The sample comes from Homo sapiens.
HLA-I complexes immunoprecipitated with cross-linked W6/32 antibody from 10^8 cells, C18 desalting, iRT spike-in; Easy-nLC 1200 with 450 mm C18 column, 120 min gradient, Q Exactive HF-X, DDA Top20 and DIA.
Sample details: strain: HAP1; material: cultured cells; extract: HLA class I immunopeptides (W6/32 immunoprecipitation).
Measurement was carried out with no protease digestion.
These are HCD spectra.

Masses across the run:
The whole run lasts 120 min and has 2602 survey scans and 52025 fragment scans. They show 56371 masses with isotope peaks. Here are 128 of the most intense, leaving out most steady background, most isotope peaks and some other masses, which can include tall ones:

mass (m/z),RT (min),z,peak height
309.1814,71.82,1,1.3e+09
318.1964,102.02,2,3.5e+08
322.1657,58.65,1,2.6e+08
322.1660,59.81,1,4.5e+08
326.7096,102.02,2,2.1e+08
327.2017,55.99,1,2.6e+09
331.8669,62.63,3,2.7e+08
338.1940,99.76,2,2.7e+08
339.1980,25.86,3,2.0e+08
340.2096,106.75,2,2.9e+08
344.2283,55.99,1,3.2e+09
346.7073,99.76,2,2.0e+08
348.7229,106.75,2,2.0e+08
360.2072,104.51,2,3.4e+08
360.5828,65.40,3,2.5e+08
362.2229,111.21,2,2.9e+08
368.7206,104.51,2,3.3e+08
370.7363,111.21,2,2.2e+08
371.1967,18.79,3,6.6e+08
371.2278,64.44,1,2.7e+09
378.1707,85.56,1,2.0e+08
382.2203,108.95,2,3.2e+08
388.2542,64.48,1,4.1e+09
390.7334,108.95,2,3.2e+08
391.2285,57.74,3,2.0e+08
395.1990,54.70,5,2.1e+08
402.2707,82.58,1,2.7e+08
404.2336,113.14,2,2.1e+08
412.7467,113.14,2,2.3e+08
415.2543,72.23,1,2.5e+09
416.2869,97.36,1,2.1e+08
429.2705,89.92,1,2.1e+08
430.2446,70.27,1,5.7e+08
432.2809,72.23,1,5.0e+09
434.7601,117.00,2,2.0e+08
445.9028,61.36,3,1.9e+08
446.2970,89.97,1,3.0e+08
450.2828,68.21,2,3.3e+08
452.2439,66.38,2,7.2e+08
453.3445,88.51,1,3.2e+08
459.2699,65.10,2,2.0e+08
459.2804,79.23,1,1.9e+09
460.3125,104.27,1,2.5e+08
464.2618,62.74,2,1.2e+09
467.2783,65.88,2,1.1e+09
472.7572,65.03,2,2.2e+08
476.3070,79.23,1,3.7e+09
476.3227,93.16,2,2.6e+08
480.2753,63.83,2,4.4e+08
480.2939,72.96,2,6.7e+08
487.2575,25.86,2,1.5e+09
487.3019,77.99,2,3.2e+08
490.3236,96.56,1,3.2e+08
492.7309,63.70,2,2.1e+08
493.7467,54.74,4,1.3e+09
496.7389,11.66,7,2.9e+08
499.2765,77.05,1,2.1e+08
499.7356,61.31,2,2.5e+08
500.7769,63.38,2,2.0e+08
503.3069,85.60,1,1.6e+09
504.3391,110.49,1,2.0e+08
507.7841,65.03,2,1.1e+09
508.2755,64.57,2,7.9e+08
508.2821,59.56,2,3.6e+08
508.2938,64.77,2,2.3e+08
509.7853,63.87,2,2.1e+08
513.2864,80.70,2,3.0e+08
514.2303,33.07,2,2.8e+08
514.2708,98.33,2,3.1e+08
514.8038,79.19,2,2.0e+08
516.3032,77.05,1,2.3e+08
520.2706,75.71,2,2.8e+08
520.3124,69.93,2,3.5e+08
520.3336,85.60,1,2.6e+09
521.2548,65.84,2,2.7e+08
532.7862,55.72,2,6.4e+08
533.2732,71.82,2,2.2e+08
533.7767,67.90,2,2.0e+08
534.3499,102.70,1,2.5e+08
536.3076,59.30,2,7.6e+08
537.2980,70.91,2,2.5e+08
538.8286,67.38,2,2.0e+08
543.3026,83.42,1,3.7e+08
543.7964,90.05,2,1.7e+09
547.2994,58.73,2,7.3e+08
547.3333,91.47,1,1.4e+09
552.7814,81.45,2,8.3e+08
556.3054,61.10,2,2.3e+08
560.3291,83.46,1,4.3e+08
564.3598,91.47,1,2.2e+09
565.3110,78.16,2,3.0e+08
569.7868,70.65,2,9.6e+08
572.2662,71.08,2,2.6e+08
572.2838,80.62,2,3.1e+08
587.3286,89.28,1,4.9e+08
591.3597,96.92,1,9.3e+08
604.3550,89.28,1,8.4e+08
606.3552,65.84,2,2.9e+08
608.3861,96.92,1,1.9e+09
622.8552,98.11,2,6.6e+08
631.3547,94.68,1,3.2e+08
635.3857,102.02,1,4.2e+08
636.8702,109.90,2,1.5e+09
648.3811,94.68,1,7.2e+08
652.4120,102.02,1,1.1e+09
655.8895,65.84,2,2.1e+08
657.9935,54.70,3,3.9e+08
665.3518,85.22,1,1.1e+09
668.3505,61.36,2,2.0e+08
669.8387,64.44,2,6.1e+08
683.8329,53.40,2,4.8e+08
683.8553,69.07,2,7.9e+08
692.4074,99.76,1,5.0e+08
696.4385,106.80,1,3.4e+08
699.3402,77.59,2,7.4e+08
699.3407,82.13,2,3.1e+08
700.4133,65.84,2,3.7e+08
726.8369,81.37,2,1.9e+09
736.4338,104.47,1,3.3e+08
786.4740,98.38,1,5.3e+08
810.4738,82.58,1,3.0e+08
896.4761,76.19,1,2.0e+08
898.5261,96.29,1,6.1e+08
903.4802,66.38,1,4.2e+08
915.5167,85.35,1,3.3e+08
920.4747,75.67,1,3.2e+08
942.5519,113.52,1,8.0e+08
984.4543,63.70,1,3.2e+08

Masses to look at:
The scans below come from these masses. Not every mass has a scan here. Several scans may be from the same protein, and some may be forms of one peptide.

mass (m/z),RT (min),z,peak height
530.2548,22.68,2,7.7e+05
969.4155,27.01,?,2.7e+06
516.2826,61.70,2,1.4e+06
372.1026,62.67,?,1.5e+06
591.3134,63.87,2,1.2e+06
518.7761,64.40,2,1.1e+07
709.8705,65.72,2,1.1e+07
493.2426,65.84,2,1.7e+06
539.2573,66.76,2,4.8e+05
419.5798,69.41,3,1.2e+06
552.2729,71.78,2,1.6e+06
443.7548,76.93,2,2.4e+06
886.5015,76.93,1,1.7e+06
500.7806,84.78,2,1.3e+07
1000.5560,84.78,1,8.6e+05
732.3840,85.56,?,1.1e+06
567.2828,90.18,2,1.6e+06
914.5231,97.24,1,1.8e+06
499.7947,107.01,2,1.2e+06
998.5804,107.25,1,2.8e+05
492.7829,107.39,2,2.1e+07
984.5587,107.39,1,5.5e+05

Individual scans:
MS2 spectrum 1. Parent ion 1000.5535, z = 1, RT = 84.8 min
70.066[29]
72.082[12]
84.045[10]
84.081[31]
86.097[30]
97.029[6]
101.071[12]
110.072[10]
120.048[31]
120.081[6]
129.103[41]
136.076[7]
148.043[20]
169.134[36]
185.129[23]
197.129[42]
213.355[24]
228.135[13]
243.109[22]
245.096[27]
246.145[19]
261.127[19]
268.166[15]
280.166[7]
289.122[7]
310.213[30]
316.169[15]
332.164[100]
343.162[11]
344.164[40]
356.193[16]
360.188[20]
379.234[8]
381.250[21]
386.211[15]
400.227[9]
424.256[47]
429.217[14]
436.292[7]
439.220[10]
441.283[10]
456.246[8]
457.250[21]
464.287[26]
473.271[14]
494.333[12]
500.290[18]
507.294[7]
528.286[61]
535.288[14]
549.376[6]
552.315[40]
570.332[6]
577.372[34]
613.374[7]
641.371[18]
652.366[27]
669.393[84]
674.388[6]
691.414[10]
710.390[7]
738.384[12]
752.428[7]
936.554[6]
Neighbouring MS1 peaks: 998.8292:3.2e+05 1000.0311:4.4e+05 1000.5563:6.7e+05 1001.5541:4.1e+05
Likeliest peptide: ALM(ox)PVLNQV
Probability correct: 99%
Source protein: Exosome complex component MTR3 (EXOSC6, Q5RKV6)
Peak identities:
* 246.145 = y2 +QV
* 360.188 = y3 +N
* 473.271 = y4 +L
* 669.393 = y6 +PV
* 185.129 = b2 +AL
* 332.164 = b3 +M(ox)
* 429.217 = b4 +P
* 528.286 = b5 +V
* 641.371 = b6 +L
* 228.135 = y2-H2O
* 456.246 = y4-NH3
* 652.366 = y6-NH3
* 752.428 = y7-CH4SO
* 268.166 = b3-CH4SO
* 464.287 = b5-CH4SO
* 577.372 = b6-CH4SO
* 691.414 = b7-CH4SO
* 738.384 = b7-NH3
* 500.290 = a5
* 613.374 = a6
* 936.554 = parent-CH4SO
* 310.213 = internal-PVL
* 344.164 = internal-M(ox)PV
* 356.193 = internal-LNQ
* 424.256 = internal-PVLN
* 457.250 = internal-LM(ox)PV
* 552.315 = internal-PVLNQ
* 70.066 = Imm-P
* 72.082 = Imm-V
* 84.045 = Imm-Q-NH3
* 86.097 = Imm-L/I
* 101.071 = Imm-Q

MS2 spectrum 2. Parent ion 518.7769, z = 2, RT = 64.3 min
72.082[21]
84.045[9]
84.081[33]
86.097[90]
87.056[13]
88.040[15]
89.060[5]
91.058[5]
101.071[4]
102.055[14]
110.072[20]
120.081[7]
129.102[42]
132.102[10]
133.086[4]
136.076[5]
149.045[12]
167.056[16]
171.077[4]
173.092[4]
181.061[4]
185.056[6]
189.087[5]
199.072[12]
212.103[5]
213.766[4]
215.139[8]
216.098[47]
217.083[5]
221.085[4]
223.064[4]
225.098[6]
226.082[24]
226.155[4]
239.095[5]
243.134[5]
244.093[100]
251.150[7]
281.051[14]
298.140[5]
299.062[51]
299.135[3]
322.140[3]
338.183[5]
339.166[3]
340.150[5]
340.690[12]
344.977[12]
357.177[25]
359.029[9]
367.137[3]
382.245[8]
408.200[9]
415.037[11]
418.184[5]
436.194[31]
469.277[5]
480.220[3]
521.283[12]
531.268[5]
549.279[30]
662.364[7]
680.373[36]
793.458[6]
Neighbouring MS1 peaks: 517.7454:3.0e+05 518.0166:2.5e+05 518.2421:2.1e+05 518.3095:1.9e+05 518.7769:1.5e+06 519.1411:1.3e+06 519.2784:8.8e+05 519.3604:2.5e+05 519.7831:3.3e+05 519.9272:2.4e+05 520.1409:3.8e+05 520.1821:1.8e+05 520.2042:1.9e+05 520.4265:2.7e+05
Likeliest peptide: NEIPNSHIL
Probability correct: 99%
Source protein: Cystathionine beta-synthase (CBS, P35520)
Peak identities:
* 132.102 = y1 +L
* 382.245 = y3 +HI
* 469.277 = y4 +S
* 680.373 = y6 +PN
* 340.690 = y6²⁺
* 793.458 = y7 +I
* 244.093 = b2 +NE
* 357.177 = b3 +I
* 662.364 = y6-H2O
* 226.082 = b2-H2O
* 339.166 = b3-H2O
* 340.150 = b3-NH3
* 87.056 = a1
* 216.098 = a2
* 212.103 = internal-PN
* 215.139 = internal-EI-CO
* 225.098 = internal-SH
* 243.134 = internal-EI
* 251.150 = internal-HI
* 299.135 = internal-PNS
* 338.183 = internal-SHI
* 436.194 = internal-PNSH
* 549.279 = internal-PNSHI
* 84.045 = Imm-E-H2O
* 86.097 = Imm-L/I
* 102.055 = Imm-E
* 110.072 = Imm-H

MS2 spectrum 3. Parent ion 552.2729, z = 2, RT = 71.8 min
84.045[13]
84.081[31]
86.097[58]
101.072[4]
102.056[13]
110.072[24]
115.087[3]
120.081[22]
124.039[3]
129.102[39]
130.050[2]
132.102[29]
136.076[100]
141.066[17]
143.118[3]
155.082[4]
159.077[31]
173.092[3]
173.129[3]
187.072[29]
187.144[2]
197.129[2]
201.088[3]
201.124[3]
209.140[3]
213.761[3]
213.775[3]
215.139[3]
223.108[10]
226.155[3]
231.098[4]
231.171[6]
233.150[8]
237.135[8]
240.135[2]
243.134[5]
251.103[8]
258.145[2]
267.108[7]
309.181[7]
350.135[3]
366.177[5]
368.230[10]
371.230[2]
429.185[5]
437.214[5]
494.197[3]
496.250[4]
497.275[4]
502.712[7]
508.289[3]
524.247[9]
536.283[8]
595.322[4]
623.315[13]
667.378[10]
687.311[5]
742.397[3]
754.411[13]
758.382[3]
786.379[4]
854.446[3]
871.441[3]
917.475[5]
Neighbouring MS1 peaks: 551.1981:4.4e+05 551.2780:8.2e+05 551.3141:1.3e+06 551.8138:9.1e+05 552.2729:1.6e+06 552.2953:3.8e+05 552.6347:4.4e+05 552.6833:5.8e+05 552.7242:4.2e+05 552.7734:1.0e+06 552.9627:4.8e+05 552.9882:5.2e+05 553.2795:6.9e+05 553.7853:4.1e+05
Likeliest peptide: GEYSGIEHVI
Probability correct: 99%
Source protein: Isocitrate dehydrogenase [NAD] subunit alpha, mitochondrial (IDH3A, P50213)
Peak identities:
* 132.102 = y1 +I
* 231.171 = y2 +V
* 368.230 = y3 +H
* 497.275 = y4 +E
* 667.378 = y6 +GI
* 754.411 = y7 +S
* 917.475 = y8 +Y
* 187.072 = b2 +GE
* 350.135 = b3 +Y
* 159.077 = a2
* 209.140 = internal-HV-CO
* 215.139 = internal-IE-CO
* 223.108 = internal-YS-CO
* 237.135 = internal-HV
* 240.135 = internal-SGI-H2O
* 243.134 = internal-IE
* 251.103 = internal-YS
* 258.145 = internal-SGI
* 267.108 = internal-EH
* 366.177 = internal-EHV
* 437.214 = internal-GIEH
* 84.045 = Imm-E-H2O
* 86.097 = Imm-L/I
* 102.056 = Imm-E
* 110.072 = Imm-H
* 136.076 = Imm-Y

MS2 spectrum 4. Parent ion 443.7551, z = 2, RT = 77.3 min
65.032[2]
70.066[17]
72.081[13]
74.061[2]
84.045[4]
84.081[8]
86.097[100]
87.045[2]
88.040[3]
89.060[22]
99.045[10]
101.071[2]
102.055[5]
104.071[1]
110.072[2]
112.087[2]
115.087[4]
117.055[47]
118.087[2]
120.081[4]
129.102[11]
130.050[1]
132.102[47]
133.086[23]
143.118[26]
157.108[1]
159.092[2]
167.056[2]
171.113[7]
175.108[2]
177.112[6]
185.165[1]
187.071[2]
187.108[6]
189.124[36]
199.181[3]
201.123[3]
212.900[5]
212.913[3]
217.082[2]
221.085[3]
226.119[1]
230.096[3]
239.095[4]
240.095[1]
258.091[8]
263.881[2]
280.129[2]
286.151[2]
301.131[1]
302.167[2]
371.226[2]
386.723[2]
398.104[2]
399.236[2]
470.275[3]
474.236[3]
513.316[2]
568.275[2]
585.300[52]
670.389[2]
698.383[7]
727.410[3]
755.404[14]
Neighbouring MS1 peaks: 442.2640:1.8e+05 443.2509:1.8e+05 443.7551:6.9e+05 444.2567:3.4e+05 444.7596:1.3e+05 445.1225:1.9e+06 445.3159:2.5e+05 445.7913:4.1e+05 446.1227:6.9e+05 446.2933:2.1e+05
Likeliest peptide: RELADLGL
Probability correct: 90%
Source protein: Leucine zipper putative tumor suppressor 2 (LZTS2, Q9BRK4)
Peak identities:
* 132.102 = y1 +L
* 189.124 = y2 +G
* 286.151 = b2 +RE
* 399.236 = b3 +L
* 470.275 = b4 +A
* 585.300 = b5 +D
* 698.383 = b6 +L
* 755.404 = b7 +G
* 171.113 = y2-H2O
* 568.275 = b5-NH3
* 670.389 = a6
* 727.410 = a7
* 187.071 = internal-AD
* 84.045 = Imm-E-H2O
* 86.097 = Imm-L/I
* 88.040 = Imm-D
* 102.055 = Imm-E
* 112.087 = Imm-R-NH3

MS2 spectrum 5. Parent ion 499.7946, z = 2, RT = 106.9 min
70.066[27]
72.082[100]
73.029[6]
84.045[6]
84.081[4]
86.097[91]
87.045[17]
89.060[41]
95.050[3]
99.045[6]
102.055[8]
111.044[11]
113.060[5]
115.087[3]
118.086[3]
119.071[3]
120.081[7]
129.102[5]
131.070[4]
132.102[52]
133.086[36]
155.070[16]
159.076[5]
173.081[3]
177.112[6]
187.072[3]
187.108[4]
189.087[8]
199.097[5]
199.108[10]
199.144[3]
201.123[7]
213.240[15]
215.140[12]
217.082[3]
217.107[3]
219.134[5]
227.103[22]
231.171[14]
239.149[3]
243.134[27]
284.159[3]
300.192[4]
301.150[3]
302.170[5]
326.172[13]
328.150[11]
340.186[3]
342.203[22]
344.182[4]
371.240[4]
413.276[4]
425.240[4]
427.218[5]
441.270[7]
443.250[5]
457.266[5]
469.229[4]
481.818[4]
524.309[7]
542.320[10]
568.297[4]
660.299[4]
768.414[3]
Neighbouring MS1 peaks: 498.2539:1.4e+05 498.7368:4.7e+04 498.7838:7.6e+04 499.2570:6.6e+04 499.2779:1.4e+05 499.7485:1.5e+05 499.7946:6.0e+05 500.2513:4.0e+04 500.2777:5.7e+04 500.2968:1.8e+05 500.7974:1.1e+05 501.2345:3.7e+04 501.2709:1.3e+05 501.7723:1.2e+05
Likeliest peptide: LEVVTPEVL
Probability correct: 99%
Source protein: DDB1- and CUL4-associated factor 10 (DCAF10, Q5QP82)
Peak identities:
* 132.102 = y1 +L
* 231.171 = y2 +V
* 457.266 = y4 +PE
* 243.134 = b2 +LE
* 342.203 = b3 +V
* 441.270 = b4 +V
* 542.320 = b5 +T
* 768.414 = b7 +PE
* 524.309 = b5-H2O
* 215.140 = a2
* 413.276 = a4
* 199.108 = internal-TP
* 199.144 = internal-VV
* 201.123 = internal-VT
* 227.103 = internal-PE
* 300.192 = internal-VVT
* 326.172 = internal-PEV
* 328.150 = internal-TPE
* 427.218 = internal-VTPE
* 70.066 = Imm-P
* 72.082 = Imm-V
* 84.045 = Imm-E-H2O
* 86.097 = Imm-L/I
* 102.055 = Imm-E

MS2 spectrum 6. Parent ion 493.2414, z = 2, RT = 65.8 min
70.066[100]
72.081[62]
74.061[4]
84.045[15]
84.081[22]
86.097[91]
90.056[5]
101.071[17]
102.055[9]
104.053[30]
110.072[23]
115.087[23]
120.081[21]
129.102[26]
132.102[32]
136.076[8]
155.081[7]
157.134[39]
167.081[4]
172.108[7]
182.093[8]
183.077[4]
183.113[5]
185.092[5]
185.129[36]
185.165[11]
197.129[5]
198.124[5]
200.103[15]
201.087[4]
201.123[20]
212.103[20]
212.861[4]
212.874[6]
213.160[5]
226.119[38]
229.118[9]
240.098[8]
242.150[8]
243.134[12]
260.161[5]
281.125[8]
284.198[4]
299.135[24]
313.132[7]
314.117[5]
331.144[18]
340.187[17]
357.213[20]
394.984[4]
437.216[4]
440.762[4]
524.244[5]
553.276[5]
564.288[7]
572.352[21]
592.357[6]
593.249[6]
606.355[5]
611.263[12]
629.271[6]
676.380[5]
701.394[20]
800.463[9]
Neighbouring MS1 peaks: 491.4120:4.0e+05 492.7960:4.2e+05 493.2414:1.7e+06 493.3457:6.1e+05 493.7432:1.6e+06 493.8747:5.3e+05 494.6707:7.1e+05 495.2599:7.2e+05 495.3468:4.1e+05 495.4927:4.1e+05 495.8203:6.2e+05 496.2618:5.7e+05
Likeliest peptide: QAMPNSPQL
Probability correct: 90%
Source protein: Zinc finger protein 609 (ZNF609, O15014)
Peak identities:
* 132.102 = y1 +L
* 260.161 = y2 +Q
* 357.213 = y3 +P
* 200.103 = b2 +QA
* 331.144 = b3 +M
* 629.271 = b6 +PNS
* 242.150 = y2-H2O
* 243.134 = y2-NH3
* 340.187 = y3-NH3
* 182.093 = b2-H2O
* 183.077 = b2-NH3
* 313.132 = b3-H2O
* 314.117 = b3-NH3
* 611.263 = b6-H2O
* 101.071 = a1
* 172.108 = a2
* 167.081 = internal-SP-H2O
* 185.092 = internal-SP
* 198.124 = internal-PQ-CO
* 212.103 = internal-PN
* 226.119 = internal-PQ
* 281.125 = internal-PNS-H2O
* 299.135 = internal-PNS
* 524.244 = internal-PNSPQ
* 70.066 = Imm-P
* 84.045 = Imm-Q-NH3
* 86.097 = Imm-L/I
* 104.053 = Imm-M

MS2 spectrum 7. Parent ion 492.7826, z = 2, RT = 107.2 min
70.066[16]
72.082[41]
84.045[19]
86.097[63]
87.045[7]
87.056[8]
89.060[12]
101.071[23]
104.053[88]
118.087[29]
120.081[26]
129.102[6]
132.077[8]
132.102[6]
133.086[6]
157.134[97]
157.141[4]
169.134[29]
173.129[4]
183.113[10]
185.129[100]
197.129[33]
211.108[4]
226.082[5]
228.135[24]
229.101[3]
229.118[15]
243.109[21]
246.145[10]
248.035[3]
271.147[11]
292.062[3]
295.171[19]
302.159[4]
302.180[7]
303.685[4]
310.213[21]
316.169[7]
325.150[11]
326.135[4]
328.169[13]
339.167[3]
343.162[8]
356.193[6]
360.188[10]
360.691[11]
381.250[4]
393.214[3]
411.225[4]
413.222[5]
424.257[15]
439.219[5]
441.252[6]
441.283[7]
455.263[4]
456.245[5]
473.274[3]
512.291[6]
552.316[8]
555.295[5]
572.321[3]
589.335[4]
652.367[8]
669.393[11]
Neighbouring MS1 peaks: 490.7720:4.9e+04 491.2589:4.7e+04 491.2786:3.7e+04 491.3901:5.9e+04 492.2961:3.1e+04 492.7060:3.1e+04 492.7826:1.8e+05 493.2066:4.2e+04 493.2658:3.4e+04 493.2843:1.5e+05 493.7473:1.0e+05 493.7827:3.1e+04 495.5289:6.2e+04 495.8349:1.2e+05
Relative to scan 1, the neutral mass is about 16.00 Da lighter. The peaks in common include that scan's b2, y2, y3, y4 and y6. Shifted by that mass: that scan's b3 to 316.169, b4 to 413.222, b5 to 512.291.
Likeliest peptide: ALMPVLNQV
Probability correct: 99%
Source protein: Exosome complex component MTR3 (EXOSC6, Q5RKV6)
Peak identities:
* 118.087 = y1 +V
* 246.145 = y2 +Q
* 360.188 = y3 +N
* 473.274 = y4 +L
* 669.393 = y6 +PV
* 185.129 = b2 +AL
* 316.169 = b3 +M
* 413.222 = b4 +P
* 512.291 = b5 +V
* 228.135 = y2-H2O
* 229.118 = y2-NH3
* 343.162 = y3-NH3
* 455.263 = y4-H2O
* 456.245 = y4-NH3
* 652.367 = y6-NH3
* 157.134 = a2
* 169.134 = internal-PV-CO
* 197.129 = internal-PV
* 229.101 = internal-MP
* 243.109 = internal-NQ
* 310.213 = internal-PVL
* 328.169 = internal-MPV
* 356.193 = internal-LNQ
* 424.257 = internal-PVLN
* 441.252 = internal-LMPV
* 552.316 = internal-PVLNQ
* 70.066 = Imm-P
* 72.082 = Imm-V
* 84.045 = Imm-Q-NH3
* 86.097 = Imm-L/I
* 87.056 = Imm-N
* 101.071 = Imm-Q
* 104.053 = Imm-M

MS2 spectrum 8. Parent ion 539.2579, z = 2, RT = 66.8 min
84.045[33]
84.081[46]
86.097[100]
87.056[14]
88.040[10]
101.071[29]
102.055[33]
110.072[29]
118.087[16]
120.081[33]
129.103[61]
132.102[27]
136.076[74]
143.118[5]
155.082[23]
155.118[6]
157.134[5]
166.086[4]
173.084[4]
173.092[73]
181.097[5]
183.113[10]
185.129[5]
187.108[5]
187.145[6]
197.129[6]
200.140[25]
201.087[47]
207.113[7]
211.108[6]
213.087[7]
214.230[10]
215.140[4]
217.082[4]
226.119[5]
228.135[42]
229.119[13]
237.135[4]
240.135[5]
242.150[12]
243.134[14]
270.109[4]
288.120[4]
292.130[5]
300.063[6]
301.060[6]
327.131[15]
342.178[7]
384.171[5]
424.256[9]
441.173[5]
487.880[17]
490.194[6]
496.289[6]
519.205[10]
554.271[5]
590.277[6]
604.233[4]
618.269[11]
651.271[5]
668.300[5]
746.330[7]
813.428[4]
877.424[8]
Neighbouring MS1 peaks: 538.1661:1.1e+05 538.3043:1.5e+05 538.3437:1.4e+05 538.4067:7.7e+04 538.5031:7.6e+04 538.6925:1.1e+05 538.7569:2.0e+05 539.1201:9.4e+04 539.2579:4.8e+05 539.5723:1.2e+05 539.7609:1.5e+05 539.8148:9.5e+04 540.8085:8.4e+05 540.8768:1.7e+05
Likeliest peptide: AESFM(ox)HVQL
Probability correct: 98%
Source protein: Procollagen galactosyltransferase 1 (COLGALT1, Q8NBJ5)
Peak identities:
* 132.102 = y1 +L
* 496.289 = y4 +HVQ
* 877.424 = y7 +SFM(ox)
* 201.087 = b2 +AE
* 288.120 = b3 +S
* 242.150 = y2-H2O
* 243.134 = y2-NH3
* 240.135 = y4-NH3²⁺
* 813.428 = y7-CH4SO
* 270.109 = b3-H2O
* 173.092 = a2
* 384.171 = internal-M(ox)HV
* 519.205 = internal-SFM(ox)H
* 84.045 = Imm-E-H2O
* 86.097 = Imm-L/I
* 101.071 = Imm-Q
* 102.055 = Imm-E
* 110.072 = Imm-H
* 120.081 = Imm-F

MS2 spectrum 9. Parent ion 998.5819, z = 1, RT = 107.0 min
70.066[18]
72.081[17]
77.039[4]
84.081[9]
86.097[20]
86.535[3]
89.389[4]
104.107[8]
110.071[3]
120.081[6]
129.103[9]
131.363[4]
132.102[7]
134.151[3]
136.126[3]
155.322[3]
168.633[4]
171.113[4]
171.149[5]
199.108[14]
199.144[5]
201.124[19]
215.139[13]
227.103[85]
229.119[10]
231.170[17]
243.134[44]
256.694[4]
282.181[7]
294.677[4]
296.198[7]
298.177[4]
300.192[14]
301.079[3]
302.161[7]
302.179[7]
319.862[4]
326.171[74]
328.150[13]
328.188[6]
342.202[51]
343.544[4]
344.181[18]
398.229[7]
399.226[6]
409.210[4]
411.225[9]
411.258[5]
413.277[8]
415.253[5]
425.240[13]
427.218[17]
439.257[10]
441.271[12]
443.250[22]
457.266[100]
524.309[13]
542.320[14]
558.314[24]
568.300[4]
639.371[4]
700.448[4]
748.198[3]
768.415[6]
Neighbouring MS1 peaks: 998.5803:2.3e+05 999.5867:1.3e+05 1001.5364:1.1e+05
Same neutral mass as scan 5, at another charge and at about the same time. The peaks in common include that scan's b2, b3, b4, b5, b7, y1, y2 and y4.
Likeliest peptide: LEVVTPEVL
Probability correct: 99%
Source protein: DDB1- and CUL4-associated factor 10 (DCAF10, Q5QP82)
Peak identities:
* 132.102 = y1 +L
* 231.170 = y2 +V
* 457.266 = y4 +PE
* 558.314 = y5 +T
* 243.134 = b2 +LE
* 342.202 = b3 +V
* 441.271 = b4 +V
* 542.320 = b5 +T
* 639.371 = b6 +P
* 768.415 = b7 +E
* 439.257 = y4-H2O
* 524.309 = b5-H2O
* 215.139 = a2
* 413.277 = a4
* 171.113 = internal-TP-CO
* 171.149 = internal-VV-CO
* 199.108 = internal-TP
* 199.144 = internal-VV
* 201.124 = internal-VT
* 227.103 = internal-PE
* 229.119 = internal-EV
* 282.181 = internal-VVT-H2O
* 298.177 = internal-VTP
* 300.192 = internal-VVT
* 326.171 = internal-PEV
* 328.150 = internal-TPE
* 328.188 = internal-EVV
* 427.218 = internal-VTPE
* 70.066 = Imm-P
* 72.081 = Imm-V
* 86.097 = Imm-L/I

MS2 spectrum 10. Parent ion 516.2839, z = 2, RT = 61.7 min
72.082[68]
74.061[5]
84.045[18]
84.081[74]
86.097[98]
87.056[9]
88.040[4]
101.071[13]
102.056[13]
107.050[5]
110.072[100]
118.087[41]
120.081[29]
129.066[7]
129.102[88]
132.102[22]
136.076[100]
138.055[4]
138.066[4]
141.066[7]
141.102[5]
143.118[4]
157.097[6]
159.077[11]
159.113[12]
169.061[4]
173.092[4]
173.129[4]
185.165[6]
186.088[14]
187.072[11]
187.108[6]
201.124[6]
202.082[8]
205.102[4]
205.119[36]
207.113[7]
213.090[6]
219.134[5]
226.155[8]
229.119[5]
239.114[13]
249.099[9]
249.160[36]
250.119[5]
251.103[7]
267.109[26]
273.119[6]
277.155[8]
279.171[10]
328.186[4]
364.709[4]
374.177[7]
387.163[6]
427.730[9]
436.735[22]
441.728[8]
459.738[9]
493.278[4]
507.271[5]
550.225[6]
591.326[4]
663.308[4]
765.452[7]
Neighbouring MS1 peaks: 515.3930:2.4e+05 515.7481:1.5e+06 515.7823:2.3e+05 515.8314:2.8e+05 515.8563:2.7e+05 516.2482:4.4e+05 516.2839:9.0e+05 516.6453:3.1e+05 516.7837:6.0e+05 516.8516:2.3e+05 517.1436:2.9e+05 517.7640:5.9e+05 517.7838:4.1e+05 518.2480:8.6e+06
Likeliest peptide: HETKIGSFL
Probability correct: 85%
Other candidates: anything else (prob. 15%)
Source protein: Centrosomal protein 43 (CEP43, O95684)
Peak identities:
* 132.102 = y1 +L
* 279.171 = y2 +F
* 765.452 = y7
* 267.109 = b2 +HE
* 249.099 = b2-H2O
* 591.326 = b5-H2O
* 441.728 = b8-H2O²⁺
* 239.114 = a2
* 507.271 = parent-H2O²⁺
* 74.061 = Imm-T
* 84.045 = Imm-E-H2O
* 84.081 = Imm-K-NH3
* 86.097 = Imm-L/I
* 102.056 = Imm-E
* 110.072 = Imm-H
* 120.081 = Imm-F

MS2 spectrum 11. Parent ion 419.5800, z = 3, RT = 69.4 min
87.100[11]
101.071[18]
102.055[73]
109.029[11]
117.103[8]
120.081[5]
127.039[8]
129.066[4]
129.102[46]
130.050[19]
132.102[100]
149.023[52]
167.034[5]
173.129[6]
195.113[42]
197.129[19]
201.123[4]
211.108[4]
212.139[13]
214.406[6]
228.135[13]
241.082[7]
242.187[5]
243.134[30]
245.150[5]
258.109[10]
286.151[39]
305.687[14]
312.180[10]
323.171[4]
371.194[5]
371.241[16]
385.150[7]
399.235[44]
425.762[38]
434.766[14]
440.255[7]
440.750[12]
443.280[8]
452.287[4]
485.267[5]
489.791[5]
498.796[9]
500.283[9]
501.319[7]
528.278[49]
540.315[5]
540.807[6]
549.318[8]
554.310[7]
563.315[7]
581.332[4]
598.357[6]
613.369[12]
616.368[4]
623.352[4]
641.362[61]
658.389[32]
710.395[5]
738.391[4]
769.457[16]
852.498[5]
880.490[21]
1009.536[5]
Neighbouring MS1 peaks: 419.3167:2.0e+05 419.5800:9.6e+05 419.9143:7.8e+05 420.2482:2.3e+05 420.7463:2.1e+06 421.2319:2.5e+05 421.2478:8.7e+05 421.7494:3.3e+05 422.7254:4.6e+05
Likeliest peptide: RELELKVQEL
Probability correct: 99%
Source protein: Macoilin (MACO1, Q8N5G2)
Peak identities:
* 132.102 = y1 +L
* 616.368 = y5
* 286.151 = b2 +RE
* 399.235 = b3 +L
* 528.278 = b4 +E
* 641.362 = b5 +L
* 769.457 = b6 +K
* 434.766 = b7²⁺ +V
* 498.796 = b8²⁺ +Q
* 563.315 = b9²⁺ +E
* 243.134 = y2-H2O
* 371.194 = y3-H2O
* 598.357 = y5-H2O
* 623.352 = b5-H2O
* 312.180 = b5-H2O²⁺
* 425.762 = b7-H2O²⁺
* 489.791 = b8-H2O²⁺
* 554.310 = b9-H2O²⁺
* 371.241 = a3
* 500.283 = a4
* 613.369 = a5
* 228.135 = internal-VQ
* 242.187 = internal-LK
* 258.109 = internal-QE
* 101.071 = Imm-Q
* 102.055 = Imm-E

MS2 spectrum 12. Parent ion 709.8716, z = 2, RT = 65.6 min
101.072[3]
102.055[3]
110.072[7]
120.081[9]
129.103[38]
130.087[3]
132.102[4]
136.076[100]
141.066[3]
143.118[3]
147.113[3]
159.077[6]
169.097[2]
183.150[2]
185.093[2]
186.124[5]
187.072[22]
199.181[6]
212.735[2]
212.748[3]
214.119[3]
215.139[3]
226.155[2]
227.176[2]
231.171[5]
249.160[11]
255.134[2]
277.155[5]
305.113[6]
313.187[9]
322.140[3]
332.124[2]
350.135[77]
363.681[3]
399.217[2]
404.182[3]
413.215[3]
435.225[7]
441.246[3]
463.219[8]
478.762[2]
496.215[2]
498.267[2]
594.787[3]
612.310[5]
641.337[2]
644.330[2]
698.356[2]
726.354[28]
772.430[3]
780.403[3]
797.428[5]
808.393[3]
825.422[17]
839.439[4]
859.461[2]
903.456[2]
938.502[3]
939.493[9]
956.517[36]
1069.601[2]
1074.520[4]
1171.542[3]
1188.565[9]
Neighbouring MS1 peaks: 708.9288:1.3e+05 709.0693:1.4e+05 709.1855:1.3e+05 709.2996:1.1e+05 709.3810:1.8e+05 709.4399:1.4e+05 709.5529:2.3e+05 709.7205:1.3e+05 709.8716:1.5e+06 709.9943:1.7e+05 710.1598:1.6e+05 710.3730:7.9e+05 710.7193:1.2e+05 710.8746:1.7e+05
Likeliest peptide: unidentified

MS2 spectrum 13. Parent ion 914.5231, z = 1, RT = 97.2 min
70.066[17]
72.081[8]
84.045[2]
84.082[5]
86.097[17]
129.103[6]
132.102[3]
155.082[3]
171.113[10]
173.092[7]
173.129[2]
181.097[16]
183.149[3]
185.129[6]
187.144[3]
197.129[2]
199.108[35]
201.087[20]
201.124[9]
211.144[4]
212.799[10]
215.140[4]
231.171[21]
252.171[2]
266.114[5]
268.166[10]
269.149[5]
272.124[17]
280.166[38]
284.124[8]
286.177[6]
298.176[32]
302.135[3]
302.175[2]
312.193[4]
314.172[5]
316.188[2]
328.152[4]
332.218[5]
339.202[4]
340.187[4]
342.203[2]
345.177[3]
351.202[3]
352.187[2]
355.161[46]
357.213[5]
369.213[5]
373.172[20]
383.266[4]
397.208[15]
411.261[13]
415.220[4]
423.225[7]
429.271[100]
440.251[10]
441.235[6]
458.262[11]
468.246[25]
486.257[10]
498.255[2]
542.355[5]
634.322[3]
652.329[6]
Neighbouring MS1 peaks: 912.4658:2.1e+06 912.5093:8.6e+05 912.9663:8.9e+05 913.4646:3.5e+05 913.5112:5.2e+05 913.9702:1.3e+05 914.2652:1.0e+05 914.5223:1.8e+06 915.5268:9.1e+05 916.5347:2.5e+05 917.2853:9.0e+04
Likeliest peptide: AEATLPTVI
Probability correct: 99%
Source protein: GPI ethanolamine phosphate transferase 3, catalytic subunit (PIGO, Q8TEQ8)
Peak identities:
* 132.102 = y1 +I
* 231.171 = y2 +V
* 332.218 = y3 +T
* 429.271 = y4 +P
* 542.355 = y5 +L
* 201.087 = b2 +AE
* 272.124 = b3 +A
* 373.172 = b4 +T
* 486.257 = b5 +L
* 411.261 = y4-H2O
* 355.161 = b4-H2O
* 468.246 = b5-H2O
* 173.092 = a2
* 345.177 = a4
* 458.262 = a5
* 171.113 = internal-PT-CO
* 173.129 = internal-TV-CO
* 181.097 = internal-PT-H2O
* 183.149 = internal-LP-CO
* 187.144 = internal-TL-CO
* 197.129 = internal-TL-H2O
* 199.108 = internal-PT
* 201.124 = internal-TV
* 211.144 = internal-LP
* 215.140 = internal-TL
* 268.166 = internal-ATL-H2O
* 280.166 = internal-PTV-H2O
* 284.124 = internal-EAT-H2O
* 286.177 = internal-ATL
* 298.176 = internal-PTV
* 302.135 = internal-EAT
* 312.193 = internal-TLP
* 415.220 = internal-EATL
* 70.066 = Imm-P
* 72.081 = Imm-V
* 84.045 = Imm-E-H2O
* 86.097 = Imm-L/I

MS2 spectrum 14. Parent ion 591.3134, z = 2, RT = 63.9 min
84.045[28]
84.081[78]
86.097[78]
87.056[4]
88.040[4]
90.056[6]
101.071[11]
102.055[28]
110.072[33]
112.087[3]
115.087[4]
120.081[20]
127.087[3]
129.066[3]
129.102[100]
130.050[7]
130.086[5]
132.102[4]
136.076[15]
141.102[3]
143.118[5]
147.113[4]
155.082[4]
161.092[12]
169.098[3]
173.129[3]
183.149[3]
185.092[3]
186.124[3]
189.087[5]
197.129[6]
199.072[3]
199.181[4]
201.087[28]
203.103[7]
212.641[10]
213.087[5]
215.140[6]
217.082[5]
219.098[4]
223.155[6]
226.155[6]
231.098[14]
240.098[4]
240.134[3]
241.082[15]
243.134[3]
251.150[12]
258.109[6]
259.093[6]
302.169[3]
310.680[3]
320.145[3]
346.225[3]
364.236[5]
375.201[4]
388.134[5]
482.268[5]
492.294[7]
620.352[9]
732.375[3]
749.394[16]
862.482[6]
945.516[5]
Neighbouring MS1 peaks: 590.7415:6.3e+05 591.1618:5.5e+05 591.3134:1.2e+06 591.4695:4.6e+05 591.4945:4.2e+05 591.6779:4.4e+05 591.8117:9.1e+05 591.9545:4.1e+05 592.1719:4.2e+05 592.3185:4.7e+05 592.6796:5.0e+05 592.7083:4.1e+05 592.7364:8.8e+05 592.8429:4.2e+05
Likeliest peptide: HLLQQELTEA
Probability correct: 99%
Source protein: Bone marrow stromal antigen 2 (BST2, Q10589)
Peak identities:
* 90.056 = y1 +A
* 219.098 = y2 +E
* 320.145 = y3 +T
* 251.150 = b2 +HL
* 364.236 = b3 +L
* 492.294 = b4 +Q
* 620.352 = b5 +Q
* 310.680 = b5²⁺
* 749.394 = b6 +E
* 375.201 = b6²⁺
* 862.482 = b7 +L
* 482.268 = b8²⁺ +T
* 201.087 = y2-H2O
* 346.225 = b3-H2O
* 302.169 = b5-NH3²⁺
* 732.375 = b6-NH3
* 945.516 = b8-H2O
* 223.155 = a2
* 84.045 = Imm-E-H2O
* 86.097 = Imm-L/I
* 101.071 = Imm-Q
* 102.055 = Imm-E
* 110.072 = Imm-H

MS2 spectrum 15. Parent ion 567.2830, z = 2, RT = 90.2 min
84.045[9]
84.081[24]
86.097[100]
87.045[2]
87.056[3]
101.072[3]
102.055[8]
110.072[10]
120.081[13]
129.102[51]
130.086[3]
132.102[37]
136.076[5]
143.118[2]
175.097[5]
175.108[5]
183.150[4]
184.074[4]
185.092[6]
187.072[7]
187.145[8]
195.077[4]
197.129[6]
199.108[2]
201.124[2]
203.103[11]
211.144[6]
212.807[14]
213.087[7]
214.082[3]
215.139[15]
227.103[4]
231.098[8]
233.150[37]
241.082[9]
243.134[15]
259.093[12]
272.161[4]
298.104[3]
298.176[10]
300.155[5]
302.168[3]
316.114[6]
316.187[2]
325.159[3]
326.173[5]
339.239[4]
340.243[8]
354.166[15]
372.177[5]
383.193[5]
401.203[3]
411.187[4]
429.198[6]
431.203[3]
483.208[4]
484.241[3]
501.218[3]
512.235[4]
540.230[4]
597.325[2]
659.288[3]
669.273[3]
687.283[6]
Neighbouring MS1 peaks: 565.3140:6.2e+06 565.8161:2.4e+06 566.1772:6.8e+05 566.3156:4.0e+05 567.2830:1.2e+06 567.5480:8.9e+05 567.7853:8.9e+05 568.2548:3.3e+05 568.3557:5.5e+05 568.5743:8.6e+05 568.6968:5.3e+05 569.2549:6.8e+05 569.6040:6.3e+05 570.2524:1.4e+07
Likeliest peptide: EELEGEITTL
Probability correct: 99%
Source protein: Bone marrow stromal antigen 2 (BST2, Q10589)
Peak identities:
* 132.102 = y1 +L
* 233.150 = y2 +T
* 259.093 = b2 +EE
* 372.177 = b3 +L
* 501.218 = b4 +E
* 687.283 = b6 +GE
* 215.139 = y2-H2O
* 316.187 = y3-H2O
* 241.082 = b2-H2O
* 354.166 = b3-H2O
* 483.208 = b4-H2O
* 540.230 = b5-H2O
* 669.273 = b6-H2O
* 102.055 = a1
* 231.098 = a2
* 659.288 = a6
* 175.108 = internal-TT-CO
* 185.092 = internal-TT-H2O
* 187.072 = internal-EG
* 203.103 = internal-TT
* 243.134 = internal-EL
* 298.104 = internal-EGE-H2O
* 300.155 = internal-LEG
* 316.114 = internal-EGE
* 401.203 = internal-GEIT
* 429.198 = internal-ELEG
* 84.045 = Imm-E-H2O
* 86.097 = Imm-L/I

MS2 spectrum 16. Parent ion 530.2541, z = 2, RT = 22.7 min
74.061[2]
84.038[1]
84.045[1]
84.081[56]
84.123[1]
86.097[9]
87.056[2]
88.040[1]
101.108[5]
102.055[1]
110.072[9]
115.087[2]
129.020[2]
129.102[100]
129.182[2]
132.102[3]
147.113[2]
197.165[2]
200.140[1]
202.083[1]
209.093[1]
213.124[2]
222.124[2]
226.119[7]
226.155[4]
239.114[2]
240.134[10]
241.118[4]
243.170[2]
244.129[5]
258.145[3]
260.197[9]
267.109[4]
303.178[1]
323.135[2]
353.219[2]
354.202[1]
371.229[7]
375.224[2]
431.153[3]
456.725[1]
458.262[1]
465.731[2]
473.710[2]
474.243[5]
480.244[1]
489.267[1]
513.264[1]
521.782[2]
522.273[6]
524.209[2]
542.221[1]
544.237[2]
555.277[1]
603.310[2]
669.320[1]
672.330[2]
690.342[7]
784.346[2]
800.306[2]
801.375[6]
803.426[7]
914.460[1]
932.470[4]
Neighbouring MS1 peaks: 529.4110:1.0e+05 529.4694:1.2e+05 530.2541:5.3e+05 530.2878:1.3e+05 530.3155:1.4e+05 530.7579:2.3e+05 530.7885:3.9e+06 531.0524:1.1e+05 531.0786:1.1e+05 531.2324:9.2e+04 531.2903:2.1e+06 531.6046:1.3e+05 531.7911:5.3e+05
Likeliest peptide: HEDTTTDKL
Probability correct: 60%
Other candidates: anything else (prob. 40%)
Source protein: Dystroglycan 1 (DAG1, Q14118), if the peptide is right
Peak identities:
* 132.102 = y1 +L
* 260.197 = y2 +K
* 375.224 = y3 +D
* 267.109 = b2 +HE
* 800.306 = b7
* 243.170 = y2-NH3
* 458.262 = y4-H2O
* 239.114 = a2
* 74.061 = Imm-T
* 84.045 = Imm-E-H2O
* 84.081 = Imm-K-NH3
* 86.097 = Imm-L/I
* 88.040 = Imm-D
* 101.108 = Imm-K
* 102.055 = Imm-E
* 110.072 = Imm-H
Probably co-isolated: KEISNNDKL/2 at m/z 530.79, with b2 258.145, b3 371.229, y4 489.267, y5 603.310, y6 690.342, b7 801.375, y7 803.426, y8 932.470

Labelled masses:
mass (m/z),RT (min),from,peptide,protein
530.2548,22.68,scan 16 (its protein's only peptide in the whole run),HEDTTTDKL (uncertain),"DAG1, if the peptide is right (rests on one peptide)"
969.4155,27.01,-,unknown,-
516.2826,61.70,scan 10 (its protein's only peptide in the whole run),HETKIGSFL,CEP43 (rests on one peptide)
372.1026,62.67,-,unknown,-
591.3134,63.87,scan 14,HLLQQELTEA,BST2
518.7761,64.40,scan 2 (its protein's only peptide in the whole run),NEIPNSHIL,CBS (rests on one peptide)
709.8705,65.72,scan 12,unknown,-
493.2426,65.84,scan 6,QAMPNSPQL,ZNF609
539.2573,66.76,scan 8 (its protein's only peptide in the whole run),AESFM(ox)HVQL,COLGALT1 (rests on one peptide)
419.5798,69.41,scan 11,RELELKVQEL,MACO1
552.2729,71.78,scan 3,GEYSGIEHVI,IDH3A
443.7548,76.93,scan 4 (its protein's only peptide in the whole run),RELADLGL,LZTS2 (rests on one peptide)
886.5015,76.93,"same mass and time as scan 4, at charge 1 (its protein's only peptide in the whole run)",RELADLGL,LZTS2 (rests on one peptide)
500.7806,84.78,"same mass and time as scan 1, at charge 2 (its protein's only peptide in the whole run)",ALM(ox)PVLNQV,EXOSC6 (rests on one peptide)
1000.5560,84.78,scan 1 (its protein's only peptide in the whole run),ALM(ox)PVLNQV,EXOSC6 (rests on one peptide)
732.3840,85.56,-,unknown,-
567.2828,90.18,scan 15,EELEGEITTL,BST2
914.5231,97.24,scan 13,AEATLPTVI,PIGO
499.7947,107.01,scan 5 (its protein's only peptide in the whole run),LEVVTPEVL,DCAF10 (rests on one peptide)
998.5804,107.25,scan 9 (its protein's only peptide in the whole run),LEVVTPEVL,DCAF10 (rests on one peptide)
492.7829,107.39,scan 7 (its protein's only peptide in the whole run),ALMPVLNQV,EXOSC6 (rests on one peptide)
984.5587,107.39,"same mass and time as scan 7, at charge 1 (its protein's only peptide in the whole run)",ALMPVLNQV,EXOSC6 (rests on one peptide)

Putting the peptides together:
- Scans 14 and 15: 2 peptides of Bone marrow stromal antigen 2 (BST2, Q10589). These scans cover residues 68-77 and 114-123 of its 180 residues.